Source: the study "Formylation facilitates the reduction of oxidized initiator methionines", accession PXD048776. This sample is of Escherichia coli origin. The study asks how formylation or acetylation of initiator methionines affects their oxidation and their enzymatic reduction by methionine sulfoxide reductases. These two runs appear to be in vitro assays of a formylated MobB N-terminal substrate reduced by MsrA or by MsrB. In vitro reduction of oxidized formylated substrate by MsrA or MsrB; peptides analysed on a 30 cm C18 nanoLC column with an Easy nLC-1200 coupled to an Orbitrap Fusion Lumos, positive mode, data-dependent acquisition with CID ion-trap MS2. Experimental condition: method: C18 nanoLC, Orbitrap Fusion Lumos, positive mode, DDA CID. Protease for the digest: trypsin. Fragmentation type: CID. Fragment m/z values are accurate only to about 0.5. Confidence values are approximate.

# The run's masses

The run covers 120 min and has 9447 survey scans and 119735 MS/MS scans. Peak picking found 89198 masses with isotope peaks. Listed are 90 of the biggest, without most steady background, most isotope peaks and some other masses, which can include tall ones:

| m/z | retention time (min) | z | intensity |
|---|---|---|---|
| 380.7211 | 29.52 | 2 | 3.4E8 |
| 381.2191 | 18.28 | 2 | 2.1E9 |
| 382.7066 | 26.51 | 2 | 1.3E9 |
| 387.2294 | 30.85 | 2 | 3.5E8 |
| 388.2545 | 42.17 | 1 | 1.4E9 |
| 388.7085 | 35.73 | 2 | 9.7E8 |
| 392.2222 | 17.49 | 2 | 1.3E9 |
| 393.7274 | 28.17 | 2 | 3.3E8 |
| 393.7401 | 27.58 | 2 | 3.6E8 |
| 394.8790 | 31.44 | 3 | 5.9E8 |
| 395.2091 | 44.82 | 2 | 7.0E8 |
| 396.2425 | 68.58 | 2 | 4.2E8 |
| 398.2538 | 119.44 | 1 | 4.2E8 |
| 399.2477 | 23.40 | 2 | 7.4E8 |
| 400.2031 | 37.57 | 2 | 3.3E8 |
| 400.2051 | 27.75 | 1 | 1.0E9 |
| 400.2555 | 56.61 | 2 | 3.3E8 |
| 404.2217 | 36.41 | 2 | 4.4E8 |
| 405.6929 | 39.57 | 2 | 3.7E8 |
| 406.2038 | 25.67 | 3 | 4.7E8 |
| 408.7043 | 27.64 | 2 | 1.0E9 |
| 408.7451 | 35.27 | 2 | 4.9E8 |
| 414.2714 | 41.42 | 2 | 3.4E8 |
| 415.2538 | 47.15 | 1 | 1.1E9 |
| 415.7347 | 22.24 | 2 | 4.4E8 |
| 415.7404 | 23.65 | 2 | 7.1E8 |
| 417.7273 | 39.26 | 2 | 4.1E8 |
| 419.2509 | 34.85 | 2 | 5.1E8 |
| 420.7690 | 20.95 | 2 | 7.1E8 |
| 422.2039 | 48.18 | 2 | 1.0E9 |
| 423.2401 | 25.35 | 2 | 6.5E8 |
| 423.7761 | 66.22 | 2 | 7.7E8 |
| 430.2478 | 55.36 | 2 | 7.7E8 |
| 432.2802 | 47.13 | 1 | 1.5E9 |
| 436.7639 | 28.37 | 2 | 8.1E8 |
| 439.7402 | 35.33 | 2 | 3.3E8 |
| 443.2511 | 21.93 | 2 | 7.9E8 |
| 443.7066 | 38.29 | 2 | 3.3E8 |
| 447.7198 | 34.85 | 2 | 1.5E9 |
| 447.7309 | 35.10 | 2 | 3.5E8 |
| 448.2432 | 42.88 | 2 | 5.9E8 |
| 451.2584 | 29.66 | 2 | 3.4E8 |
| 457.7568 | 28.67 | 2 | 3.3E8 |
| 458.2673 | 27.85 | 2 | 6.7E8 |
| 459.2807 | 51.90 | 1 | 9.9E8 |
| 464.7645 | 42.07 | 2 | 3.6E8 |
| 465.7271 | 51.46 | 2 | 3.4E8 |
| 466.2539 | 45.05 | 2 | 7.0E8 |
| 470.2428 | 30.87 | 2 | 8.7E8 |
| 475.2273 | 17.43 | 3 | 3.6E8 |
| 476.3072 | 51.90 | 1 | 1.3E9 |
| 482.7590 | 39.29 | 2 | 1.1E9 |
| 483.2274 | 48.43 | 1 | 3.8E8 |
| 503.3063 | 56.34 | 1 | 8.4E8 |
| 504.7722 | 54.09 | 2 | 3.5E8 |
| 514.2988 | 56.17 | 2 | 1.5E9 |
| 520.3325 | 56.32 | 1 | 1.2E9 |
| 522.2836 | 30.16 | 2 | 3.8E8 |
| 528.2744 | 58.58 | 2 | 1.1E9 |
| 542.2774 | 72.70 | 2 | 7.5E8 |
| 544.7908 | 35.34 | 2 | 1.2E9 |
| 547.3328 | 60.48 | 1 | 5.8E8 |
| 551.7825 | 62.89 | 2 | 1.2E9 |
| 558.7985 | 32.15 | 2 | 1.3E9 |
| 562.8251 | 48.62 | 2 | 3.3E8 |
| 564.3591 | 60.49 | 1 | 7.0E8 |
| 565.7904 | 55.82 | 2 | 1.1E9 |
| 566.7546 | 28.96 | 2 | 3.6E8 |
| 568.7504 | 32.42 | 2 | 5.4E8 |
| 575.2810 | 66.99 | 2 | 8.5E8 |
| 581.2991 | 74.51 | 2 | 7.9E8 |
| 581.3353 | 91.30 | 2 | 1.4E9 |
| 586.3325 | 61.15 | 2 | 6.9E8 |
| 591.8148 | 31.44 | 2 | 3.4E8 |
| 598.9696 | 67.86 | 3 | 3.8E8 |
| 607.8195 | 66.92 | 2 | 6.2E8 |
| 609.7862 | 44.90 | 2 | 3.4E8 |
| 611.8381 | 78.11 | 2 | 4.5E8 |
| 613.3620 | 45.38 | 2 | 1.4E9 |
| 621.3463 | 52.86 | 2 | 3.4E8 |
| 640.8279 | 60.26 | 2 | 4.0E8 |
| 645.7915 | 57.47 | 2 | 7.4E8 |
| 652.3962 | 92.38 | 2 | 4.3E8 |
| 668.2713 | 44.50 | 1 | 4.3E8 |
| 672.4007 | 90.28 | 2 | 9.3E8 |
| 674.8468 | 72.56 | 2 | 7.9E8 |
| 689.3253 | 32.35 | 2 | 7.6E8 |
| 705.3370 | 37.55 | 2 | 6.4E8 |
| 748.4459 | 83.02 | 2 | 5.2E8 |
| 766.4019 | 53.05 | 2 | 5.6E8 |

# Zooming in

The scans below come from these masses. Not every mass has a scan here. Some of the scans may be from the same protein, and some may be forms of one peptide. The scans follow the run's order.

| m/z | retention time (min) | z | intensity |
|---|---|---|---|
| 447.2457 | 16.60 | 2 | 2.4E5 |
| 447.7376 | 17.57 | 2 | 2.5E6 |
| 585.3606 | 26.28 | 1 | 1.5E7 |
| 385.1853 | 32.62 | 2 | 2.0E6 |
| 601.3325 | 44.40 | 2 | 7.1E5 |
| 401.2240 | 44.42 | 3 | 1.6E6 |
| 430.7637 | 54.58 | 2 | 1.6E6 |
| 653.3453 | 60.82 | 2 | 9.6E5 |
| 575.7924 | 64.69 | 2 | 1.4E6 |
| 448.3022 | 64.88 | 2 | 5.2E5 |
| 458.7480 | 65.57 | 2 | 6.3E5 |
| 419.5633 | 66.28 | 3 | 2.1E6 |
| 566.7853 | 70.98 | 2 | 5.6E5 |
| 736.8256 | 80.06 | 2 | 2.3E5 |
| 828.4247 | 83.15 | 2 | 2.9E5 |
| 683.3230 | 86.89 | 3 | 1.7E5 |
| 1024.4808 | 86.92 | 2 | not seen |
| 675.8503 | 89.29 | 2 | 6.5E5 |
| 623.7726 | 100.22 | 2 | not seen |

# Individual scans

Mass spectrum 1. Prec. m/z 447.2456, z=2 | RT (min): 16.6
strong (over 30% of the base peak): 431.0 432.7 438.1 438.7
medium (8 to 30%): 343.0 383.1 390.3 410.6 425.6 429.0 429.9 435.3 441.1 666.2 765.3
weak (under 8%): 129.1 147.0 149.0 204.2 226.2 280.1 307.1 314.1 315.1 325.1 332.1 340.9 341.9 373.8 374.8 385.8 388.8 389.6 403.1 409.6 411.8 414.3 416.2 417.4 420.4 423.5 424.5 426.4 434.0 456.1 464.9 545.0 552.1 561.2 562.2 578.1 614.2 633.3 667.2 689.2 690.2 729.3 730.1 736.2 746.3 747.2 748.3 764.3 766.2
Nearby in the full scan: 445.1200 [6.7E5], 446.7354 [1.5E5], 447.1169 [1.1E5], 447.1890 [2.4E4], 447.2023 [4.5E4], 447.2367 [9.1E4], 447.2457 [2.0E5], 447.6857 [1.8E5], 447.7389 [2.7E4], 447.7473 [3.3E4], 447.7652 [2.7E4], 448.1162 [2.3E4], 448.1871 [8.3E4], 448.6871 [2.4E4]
Suggested sequence: KVNGYANK
Certainty: 98%
From: Glutaredoxin 2 (grxB, P0AC61)
Fragment ions: y3-NH3 (315.1), y3 (332.1), y7^2 (383.1), prec-H2O^2 (438.1), y5 (552.1), b6 (633.3), y6 (666.2), y6 iso1 (667.2), b7-H2O (729.3), b7-NH3 (730.1), y7 (765.3), y7 iso1 (766.2)

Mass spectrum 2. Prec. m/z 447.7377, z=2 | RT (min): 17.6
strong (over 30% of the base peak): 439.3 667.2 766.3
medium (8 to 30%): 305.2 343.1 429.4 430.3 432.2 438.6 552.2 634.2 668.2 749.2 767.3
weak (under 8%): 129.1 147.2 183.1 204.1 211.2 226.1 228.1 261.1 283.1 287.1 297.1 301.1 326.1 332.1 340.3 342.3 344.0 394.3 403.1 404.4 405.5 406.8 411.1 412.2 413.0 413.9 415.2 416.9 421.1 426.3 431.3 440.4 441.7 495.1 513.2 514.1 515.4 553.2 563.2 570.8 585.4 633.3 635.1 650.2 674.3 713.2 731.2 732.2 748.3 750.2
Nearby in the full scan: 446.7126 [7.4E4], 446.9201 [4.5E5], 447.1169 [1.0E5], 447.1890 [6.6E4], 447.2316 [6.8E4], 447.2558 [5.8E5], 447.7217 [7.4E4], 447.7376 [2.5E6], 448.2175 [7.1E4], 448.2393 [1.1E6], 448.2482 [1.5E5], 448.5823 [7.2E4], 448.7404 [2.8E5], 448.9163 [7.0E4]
Suggested sequence: KVN[+0.9840]GYANK
Certainty: 99%
From: Glutaredoxin 2 (grxB, P0AC61)
Fragment ions: y1-H2O (129.1), y1 (147.2), b2 (228.1), y2 (261.1), b3-NH3 (326.1), y3 (332.1), b3 (343.1), prec-H2O^2 (438.6), y5 (552.2), y5 iso1 (553.2), b5 (563.2), b6 (634.2), b6 iso1 (635.1), y6-NH3 (650.2), y6 (667.2), y6 iso1 (668.2), b7-NH3 (731.2), b7 (748.3), y7-NH3 (749.2), y7-NH3 iso1 (750.2), y7 (766.3), y7 iso1 (767.3)

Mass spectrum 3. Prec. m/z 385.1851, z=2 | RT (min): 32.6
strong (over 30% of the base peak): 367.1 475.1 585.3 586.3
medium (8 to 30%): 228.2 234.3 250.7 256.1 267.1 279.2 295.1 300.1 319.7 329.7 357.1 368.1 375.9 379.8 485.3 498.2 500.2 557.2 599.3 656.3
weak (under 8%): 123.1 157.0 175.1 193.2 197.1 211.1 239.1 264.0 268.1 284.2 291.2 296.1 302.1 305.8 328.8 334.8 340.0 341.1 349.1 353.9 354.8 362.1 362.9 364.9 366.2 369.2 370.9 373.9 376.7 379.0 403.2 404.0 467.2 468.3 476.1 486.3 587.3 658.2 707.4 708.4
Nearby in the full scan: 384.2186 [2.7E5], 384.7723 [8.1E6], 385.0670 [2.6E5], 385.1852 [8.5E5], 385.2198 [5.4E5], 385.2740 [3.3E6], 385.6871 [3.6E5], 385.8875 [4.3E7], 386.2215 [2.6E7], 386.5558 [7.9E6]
Suggested sequence: FFAGGDR
Certainty: 65%
From: Translocation and assembly module subunit TamA (tamA, P0ADE5), if the peptide is right
Fragment ions: y1 (175.1), a2 (267.1), b2 (295.1), b3 (366.2), y4 (404.0), y5 (475.1), y5 iso1 (476.1)

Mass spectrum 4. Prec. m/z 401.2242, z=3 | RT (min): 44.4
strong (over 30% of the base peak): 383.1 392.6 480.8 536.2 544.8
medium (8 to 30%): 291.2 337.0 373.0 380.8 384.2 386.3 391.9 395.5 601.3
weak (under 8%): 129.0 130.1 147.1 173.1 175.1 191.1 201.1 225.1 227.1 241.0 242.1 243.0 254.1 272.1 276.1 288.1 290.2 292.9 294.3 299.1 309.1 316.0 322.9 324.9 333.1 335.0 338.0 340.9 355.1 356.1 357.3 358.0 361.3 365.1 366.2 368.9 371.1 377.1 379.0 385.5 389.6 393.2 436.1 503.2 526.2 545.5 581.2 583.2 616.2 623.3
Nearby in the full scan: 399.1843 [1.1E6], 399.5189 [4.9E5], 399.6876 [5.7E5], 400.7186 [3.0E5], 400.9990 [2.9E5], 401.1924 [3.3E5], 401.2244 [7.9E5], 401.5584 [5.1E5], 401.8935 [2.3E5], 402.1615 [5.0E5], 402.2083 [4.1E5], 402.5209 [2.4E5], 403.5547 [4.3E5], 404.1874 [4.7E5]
Suggested sequence: IQAEHYSLLK
Certainty: 99%
From: Transcriptional regulatory protein DcuR (dcuR, P0AD02)
Fragment ions: y1 (147.1), y3 (373.0), y6^2 (380.8), prec-H2O^3 (395.5), y8^2 (480.8), y9^2 (544.8), y5 (623.3)

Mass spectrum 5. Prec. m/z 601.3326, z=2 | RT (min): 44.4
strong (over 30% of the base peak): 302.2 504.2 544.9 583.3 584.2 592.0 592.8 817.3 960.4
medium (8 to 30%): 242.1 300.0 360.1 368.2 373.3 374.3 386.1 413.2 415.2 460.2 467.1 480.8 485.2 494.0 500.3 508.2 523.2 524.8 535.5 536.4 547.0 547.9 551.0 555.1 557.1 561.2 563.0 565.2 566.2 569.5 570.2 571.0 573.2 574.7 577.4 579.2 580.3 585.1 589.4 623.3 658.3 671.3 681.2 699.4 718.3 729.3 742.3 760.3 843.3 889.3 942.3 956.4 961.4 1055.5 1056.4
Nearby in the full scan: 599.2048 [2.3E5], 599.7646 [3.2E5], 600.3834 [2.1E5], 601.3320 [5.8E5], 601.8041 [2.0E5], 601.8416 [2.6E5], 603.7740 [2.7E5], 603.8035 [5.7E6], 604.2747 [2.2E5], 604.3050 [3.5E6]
Same neutral mass as scan 4, in a different charge state and at about the same time. Shared peaks include scan 4's y3, y5, y8^2 and y9^2.
Suggested sequence: IQAEHYSLLK
Certainty: 99%
From: Transcriptional regulatory protein DcuR (dcuR, P0AD02)
Fragment ions: b2 or y2-H2O (242.1), y3 (373.3), y4 (460.2), y8^2 (480.8), y9^2 (544.9), b5-H2O (561.2), b5 (579.2), prec-H2O^2 (592.0), y5 (623.3), b6 or y6-H2O (742.3), y6 (760.3), y7 (889.3), b8 (942.3), y8 (960.4), y8 iso1 (961.4), b9 (1055.5), b9 iso1 (1056.4)

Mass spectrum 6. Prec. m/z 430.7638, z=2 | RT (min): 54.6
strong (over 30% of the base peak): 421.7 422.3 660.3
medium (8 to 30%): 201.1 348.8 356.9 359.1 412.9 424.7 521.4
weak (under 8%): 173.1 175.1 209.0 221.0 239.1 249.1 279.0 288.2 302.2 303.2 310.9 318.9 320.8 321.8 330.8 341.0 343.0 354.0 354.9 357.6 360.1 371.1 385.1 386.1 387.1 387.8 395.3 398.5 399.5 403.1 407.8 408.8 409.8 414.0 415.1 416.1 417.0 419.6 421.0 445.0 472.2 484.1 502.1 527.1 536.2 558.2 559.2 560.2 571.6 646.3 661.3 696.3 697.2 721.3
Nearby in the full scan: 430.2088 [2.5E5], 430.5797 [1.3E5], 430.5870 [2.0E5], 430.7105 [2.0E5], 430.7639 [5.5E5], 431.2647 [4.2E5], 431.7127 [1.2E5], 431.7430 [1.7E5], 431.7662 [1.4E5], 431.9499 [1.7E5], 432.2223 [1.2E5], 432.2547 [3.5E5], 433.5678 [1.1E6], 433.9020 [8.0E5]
Suggested sequence: SLTSIALR
Certainty: 99%
From: Translocation and assembly module subunit TamA (tamA, P0ADE5)
Fragment ions: a2 (173.1), y1 (175.1), b2 (201.1), y2 (288.2), b3 (302.2), y3 (359.1), y3 iso1 (360.1), b4-H2O (371.1), prec-H2O^2 (421.7), b5 (502.1), y5 (559.2), y6 (660.3), y6 iso1 (661.3)

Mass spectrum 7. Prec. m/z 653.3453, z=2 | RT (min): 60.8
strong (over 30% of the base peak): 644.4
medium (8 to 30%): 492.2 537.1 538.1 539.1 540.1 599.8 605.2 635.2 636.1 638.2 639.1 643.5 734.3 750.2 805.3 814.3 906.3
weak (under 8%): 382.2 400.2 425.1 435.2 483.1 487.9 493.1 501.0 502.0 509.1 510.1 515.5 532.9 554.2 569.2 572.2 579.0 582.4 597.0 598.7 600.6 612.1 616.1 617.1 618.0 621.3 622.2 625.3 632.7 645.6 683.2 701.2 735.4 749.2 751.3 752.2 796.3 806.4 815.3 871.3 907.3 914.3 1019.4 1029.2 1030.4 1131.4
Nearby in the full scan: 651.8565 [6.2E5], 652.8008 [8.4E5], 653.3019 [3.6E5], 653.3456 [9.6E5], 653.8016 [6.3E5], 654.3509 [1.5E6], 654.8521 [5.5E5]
Suggested sequence: AGSALTAEIGLM[+15.9949]R
Certainty: 99%
From: Intermembrane phospholipid transport system permease protein MlaE (mlaE, P64608)
Fragment ions: b5 (400.2), y3 (435.2), b6-H2O (483.1), y4 (492.2), y4 iso1 (493.1), b7-H2O (554.2), b7 (572.2), y5 (605.2), prec-H2O^2 (644.4), b8-H2O (683.2), b8 (701.2), y6 (734.3), y6 iso1 (735.4), b9-H2O (796.3), y7 (805.3), y7 iso1 (806.4), b9 (814.3), b9 iso1 (815.3), b10 (871.3), y8 (906.3), y8 iso1 (907.3), y9 (1019.4), b12 (1131.4)

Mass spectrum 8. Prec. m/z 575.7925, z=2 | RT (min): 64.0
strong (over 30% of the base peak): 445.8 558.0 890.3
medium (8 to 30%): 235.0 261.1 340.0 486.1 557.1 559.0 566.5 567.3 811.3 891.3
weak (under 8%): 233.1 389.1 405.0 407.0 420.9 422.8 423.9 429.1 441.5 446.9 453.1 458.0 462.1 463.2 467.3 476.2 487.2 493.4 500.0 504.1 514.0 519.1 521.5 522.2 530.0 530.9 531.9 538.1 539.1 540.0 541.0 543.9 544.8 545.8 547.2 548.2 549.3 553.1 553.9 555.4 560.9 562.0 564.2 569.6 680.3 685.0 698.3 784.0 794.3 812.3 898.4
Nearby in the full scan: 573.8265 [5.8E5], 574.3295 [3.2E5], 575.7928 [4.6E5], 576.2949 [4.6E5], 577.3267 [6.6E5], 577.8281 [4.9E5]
Suggested sequence: QTQINLLSSM[+15.9949]
Certainty: 60%
From: Glutaredoxin 2 (grxB, P0AC61), if the peptide is right
Fragment ions: y2-H2O (235.0), y3 (340.0), y5-H2O (548.2), b6 (698.3), b7-NH3 (794.3), b7 (811.3), b7 iso1 (812.3), b8 (898.4)

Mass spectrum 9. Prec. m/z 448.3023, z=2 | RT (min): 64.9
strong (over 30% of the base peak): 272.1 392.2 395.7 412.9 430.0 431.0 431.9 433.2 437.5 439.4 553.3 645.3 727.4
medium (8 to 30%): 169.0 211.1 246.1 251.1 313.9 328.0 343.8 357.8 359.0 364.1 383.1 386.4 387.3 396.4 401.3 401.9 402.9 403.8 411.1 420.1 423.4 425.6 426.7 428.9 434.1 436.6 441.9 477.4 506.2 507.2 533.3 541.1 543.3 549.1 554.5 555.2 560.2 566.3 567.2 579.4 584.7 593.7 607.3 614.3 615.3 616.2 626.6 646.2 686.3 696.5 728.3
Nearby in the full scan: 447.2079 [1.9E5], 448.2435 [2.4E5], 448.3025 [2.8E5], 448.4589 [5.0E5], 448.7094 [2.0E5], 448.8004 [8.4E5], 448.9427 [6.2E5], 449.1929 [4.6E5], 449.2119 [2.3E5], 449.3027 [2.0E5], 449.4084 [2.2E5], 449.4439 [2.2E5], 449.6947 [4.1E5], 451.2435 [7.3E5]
Suggested sequence: APLAIAVIK
Certainty: 98%
From: Methylmalonyl-CoA decarboxylase (scpB, P52045)
Fragment ions: b2 (169.0), y5^2 (272.1), y8^2 (412.9), y4 (430.0), prec-H2O^2 (439.4), y5 (543.3), y6 (614.3), y7 (727.4), y7 iso1 (728.3)

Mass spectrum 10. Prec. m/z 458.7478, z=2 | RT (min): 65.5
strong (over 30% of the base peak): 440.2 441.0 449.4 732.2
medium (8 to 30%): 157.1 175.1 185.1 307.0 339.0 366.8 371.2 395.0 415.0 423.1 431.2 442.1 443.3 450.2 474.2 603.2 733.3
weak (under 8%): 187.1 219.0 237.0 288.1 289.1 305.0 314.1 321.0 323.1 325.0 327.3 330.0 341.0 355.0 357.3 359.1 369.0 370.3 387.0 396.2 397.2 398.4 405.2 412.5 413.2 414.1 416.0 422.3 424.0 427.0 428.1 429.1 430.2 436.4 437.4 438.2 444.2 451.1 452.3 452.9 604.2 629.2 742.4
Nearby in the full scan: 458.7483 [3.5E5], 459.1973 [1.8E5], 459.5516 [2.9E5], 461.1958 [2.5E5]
Suggested sequence: AIEEWLR
Certainty: 99%
From: Glutaredoxin 2 (grxB, P0AC61)
Fragment ions: a2 or y1-H2O (157.1), y1 (175.1), b2 (185.1), y2 (288.1), b3 (314.1), y5^2 (366.8), prec-H2O^2 (449.4), y3 (474.2), y4 (603.2), y4 iso1 (604.2), b5 (629.2), y5 (732.2), y5 iso1 (733.3), b6 (742.4)

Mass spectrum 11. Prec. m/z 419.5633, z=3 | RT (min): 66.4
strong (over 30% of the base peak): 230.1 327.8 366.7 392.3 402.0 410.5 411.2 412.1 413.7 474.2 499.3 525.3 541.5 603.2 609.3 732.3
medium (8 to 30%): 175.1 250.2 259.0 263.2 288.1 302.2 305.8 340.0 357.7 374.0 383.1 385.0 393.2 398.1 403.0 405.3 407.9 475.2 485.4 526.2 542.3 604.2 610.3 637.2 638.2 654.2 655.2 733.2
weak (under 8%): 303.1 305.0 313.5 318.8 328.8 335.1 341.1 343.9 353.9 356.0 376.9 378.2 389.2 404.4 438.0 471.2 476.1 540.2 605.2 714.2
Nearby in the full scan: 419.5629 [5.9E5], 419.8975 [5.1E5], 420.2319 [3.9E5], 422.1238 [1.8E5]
Against scan 10, this peptide measures about 340.19 Da heavier. The peaks in common include scan 10's y1, y2, y3, y4, y5 and y5^2. Moved by the same mass: that scan's b2 to 525.3 (b5 here), b3 to 654.2 (b6 here).
Suggested sequence: RSPAIEEWLR
Certainty: 99%
From: Glutaredoxin 2 (grxB, P0AC61)
Fragment ions: y1 (175.1), b5^2 (263.2), y2 (288.1), y4^2 (302.2), b6^2 (327.8), b3 (341.1), y5-H2O^2 (357.7), y5^2 (366.7), b7-H2O^2 (383.1), b7^2 (392.3), b4 (412.1), prec-H2O^3 (413.7), y3 (474.2), y3 iso1 (475.2), b8^2 (485.4), b5 (525.3), b5 iso1 (526.2), y4 (603.2), y4 iso1 (604.2), b6 (654.2), b6 iso1 (655.2), y5-H2O (714.2), y5 (732.3), y5 iso1 (733.2)

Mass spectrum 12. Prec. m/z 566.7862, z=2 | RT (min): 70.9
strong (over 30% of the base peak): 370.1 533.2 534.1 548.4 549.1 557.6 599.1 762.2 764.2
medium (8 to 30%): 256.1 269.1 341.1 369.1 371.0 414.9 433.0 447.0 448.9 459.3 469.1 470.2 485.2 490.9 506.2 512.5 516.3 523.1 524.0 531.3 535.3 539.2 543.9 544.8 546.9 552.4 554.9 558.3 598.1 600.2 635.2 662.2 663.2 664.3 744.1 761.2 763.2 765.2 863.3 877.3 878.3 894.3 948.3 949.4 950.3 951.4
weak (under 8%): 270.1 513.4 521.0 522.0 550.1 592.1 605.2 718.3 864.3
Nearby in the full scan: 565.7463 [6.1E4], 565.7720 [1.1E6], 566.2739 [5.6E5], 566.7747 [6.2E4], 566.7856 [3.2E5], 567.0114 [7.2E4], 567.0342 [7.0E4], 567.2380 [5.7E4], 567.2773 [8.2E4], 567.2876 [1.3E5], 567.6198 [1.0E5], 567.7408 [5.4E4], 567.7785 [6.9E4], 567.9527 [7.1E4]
Suggested sequence: SPAIEEW[+31.9898]LR
Certainty: 90%
From: Glutaredoxin 2 (grxB, P0AC61)
Fragment ions: b3 (256.1), b4 (369.1), y3 (506.2), prec-H2O^2 (557.6), y4 (635.2), y5 (764.2), y5 iso1 (765.2), y6 (877.3), y6 iso1 (878.3), y7 (948.3), y7 iso1 (949.4)

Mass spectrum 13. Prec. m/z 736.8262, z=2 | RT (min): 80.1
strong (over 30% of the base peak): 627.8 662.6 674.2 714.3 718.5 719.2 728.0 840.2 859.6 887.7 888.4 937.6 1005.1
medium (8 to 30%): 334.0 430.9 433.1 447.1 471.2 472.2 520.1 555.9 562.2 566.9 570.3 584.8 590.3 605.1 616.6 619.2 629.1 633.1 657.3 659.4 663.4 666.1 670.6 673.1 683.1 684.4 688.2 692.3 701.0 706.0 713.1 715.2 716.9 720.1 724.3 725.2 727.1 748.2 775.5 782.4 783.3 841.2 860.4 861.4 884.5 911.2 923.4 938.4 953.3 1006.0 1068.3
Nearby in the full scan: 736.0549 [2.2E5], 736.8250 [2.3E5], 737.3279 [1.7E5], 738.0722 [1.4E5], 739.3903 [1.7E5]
Suggested sequence: AFWDIDYNSGER
Certainty: 99%
From: Translocation and assembly module subunit TamA (tamA, P0ADE5)
Fragment ions: b4 (520.1), y5 (562.2), y10^2 (627.8), b5 (633.1), y6 (725.2), prec-H2O^2 (728.0), b6 (748.2), y7 (840.2), y7 iso1 (841.2), b7 (911.2), y8 (953.3), y9 (1068.3)

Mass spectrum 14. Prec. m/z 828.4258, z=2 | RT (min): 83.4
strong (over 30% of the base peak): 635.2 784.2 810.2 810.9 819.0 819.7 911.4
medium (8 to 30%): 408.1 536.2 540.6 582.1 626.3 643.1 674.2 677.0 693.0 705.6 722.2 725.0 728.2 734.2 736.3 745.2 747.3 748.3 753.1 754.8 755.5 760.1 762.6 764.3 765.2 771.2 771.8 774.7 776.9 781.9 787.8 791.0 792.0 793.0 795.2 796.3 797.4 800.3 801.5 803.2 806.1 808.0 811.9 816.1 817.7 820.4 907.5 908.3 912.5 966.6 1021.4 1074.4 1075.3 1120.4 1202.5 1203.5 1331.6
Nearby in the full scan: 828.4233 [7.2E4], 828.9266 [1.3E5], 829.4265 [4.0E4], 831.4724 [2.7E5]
Suggested sequence: NPLEQYYLVQGGFK
Certainty: 99%
From: Translocation and assembly module subunit TamA (tamA, P0ADE5)
Fragment ions: y4 (408.1), y5 (536.2), b5 (582.1), y6 (635.2), b6-NH3 (728.2), b6 (745.2), y7 (748.3), prec-H2O^2 (819.7), b7 (908.3), y8 (911.4), y8 iso1 (912.5), b8 (1021.4), y9 (1074.4), y9 iso1 (1075.3), b9 (1120.4), y10 (1202.5), y10 iso1 (1203.5), y11 (1331.6)

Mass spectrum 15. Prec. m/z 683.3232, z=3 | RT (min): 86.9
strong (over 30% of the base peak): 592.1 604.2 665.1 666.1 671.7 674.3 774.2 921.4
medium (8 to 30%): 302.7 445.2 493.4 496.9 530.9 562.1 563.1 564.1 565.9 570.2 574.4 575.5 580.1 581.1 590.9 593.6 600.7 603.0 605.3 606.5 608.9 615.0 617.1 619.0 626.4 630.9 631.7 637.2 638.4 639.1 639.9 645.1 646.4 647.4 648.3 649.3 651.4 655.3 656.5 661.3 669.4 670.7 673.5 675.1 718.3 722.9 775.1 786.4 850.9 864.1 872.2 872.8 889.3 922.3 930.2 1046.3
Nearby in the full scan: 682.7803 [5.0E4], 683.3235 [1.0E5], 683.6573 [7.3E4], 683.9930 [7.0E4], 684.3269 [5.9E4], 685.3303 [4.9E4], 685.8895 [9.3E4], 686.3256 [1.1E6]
Suggested sequence: TSVSTFM[+15.9949]EFIGNNPNAFR
Certainty: 90%
From: HTH-type transcriptional repressor FabR (fabR, Q7A964)
Fragment ions: y10^2 (575.5), y5 (604.2), b11^2 (608.9), y6 (718.3), b13^2 (722.9), b16^2 (864.1), y8 (889.3)

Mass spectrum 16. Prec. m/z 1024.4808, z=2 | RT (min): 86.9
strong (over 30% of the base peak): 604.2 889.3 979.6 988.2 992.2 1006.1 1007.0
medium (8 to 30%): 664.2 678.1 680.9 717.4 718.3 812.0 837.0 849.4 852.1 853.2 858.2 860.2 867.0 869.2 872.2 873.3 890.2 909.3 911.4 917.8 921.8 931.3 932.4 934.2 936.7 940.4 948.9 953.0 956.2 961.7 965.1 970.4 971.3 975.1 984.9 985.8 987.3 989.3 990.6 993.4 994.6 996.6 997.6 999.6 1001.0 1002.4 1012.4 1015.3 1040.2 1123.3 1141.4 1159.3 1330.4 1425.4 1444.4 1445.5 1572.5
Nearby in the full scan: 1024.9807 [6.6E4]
Same neutral mass as scan 15, at another charge and at about the same time. Recurring here: scan 15's y5, y6 and y8.
Suggested sequence: TSVSTFM[+15.9949]EFIGNNPNAFR
Certainty: 90%
From: HTH-type transcriptional repressor FabR (fabR, Q7A964)
Fragment ions: y5 (604.2), y6 (718.3), y8 (889.3), y8 iso1 (890.2), y9 (1002.4), prec-H2O^2 (1015.3), b10-H2O (1141.4), y13 (1572.5)

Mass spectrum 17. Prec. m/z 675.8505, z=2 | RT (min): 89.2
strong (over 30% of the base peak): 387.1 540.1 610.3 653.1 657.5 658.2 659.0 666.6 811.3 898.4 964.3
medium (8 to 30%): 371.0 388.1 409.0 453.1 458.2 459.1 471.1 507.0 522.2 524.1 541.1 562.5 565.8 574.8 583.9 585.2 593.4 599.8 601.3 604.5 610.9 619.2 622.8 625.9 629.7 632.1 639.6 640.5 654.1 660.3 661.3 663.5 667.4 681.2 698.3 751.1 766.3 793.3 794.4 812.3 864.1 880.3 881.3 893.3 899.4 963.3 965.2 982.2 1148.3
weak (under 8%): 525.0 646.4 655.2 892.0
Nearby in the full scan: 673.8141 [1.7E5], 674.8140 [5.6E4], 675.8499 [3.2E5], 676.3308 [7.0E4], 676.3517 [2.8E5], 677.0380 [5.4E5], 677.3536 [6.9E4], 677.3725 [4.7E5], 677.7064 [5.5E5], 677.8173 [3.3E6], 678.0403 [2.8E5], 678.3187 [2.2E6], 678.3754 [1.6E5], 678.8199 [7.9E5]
Suggested sequence: QTQINLLSSM[+31.9898]AI
Certainty: 90%
From: Glutaredoxin 2 (grxB, P0AC61)
Fragment ions: y4 (453.1), b4 (471.1), y5 (540.1), y5 iso1 (541.1), b5 (585.2), y6 (653.1), y6 iso1 (654.1), prec-H2O^2 (666.6), b6 (698.3), y7 (766.3), b7-H2O (793.3), b7 (811.3), b7 iso1 (812.3), y8 (880.3), b8 (898.4), b8 iso1 (899.4)

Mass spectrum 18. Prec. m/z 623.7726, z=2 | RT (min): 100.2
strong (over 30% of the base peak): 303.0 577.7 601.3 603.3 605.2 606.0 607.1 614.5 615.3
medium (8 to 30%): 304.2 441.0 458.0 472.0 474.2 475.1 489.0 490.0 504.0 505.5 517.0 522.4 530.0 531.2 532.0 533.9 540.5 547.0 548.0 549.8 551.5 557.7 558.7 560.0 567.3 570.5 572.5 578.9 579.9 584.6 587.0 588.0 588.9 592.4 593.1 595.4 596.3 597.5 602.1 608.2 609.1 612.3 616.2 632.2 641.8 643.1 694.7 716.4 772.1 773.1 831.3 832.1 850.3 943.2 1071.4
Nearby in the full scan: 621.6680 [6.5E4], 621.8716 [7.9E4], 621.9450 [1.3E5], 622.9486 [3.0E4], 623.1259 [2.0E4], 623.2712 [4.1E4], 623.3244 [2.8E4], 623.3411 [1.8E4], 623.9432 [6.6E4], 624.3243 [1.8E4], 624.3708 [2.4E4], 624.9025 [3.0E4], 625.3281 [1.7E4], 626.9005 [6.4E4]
Suggested sequence: no reliable match

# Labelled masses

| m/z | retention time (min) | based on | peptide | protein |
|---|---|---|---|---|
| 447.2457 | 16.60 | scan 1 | KVNGYANK | grxB |
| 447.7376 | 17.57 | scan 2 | KVN[+0.9840]GYANK | grxB |
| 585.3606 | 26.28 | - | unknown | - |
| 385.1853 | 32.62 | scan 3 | FFAGGDR (uncertain) | tamA, if the peptide is right |
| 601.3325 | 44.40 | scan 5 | IQAEHYSLLK | dcuR |
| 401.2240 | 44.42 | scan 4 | IQAEHYSLLK | dcuR |
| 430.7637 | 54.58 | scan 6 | SLTSIALR | tamA |
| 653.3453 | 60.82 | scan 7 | AGSALTAEIGLM[+15.9949]R | mlaE |
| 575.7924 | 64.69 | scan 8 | QTQINLLSSM[+15.9949] (uncertain) | grxB, if the peptide is right |
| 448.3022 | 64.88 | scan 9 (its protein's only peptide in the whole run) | APLAIAVIK | scpB (rests on one peptide) |
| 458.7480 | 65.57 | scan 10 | AIEEWLR | grxB |
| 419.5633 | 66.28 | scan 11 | RSPAIEEWLR | grxB |
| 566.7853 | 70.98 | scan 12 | SPAIEEW[+31.9898]LR | grxB |
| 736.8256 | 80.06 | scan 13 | AFWDIDYNSGER | tamA |
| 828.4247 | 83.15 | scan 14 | NPLEQYYLVQGGFK | tamA |
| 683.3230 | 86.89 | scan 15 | TSVSTFM[+15.9949]EFIGNNPNAFR | fabR |
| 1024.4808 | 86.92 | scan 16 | TSVSTFM[+15.9949]EFIGNNPNAFR | fabR |
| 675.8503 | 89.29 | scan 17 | QTQINLLSSM[+31.9898]AI | grxB |
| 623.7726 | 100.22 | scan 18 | unknown | - |

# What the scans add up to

- Scans 1, 2, 10, 11, 12 and 17: 5 peptides of Glutaredoxin 2 (grxB, P0AC61). These scans cover residues 82-99 and 204-215 of its 215 residues. Scan 8 may belong here too.
- Scans 6, 13 and 14: 3 peptides of Translocation and assembly module subunit TamA (tamA, P0ADE5). These scans cover residues 148-155, 177-188 and 322-335 of its 577 residues. Scan 3 may belong here too.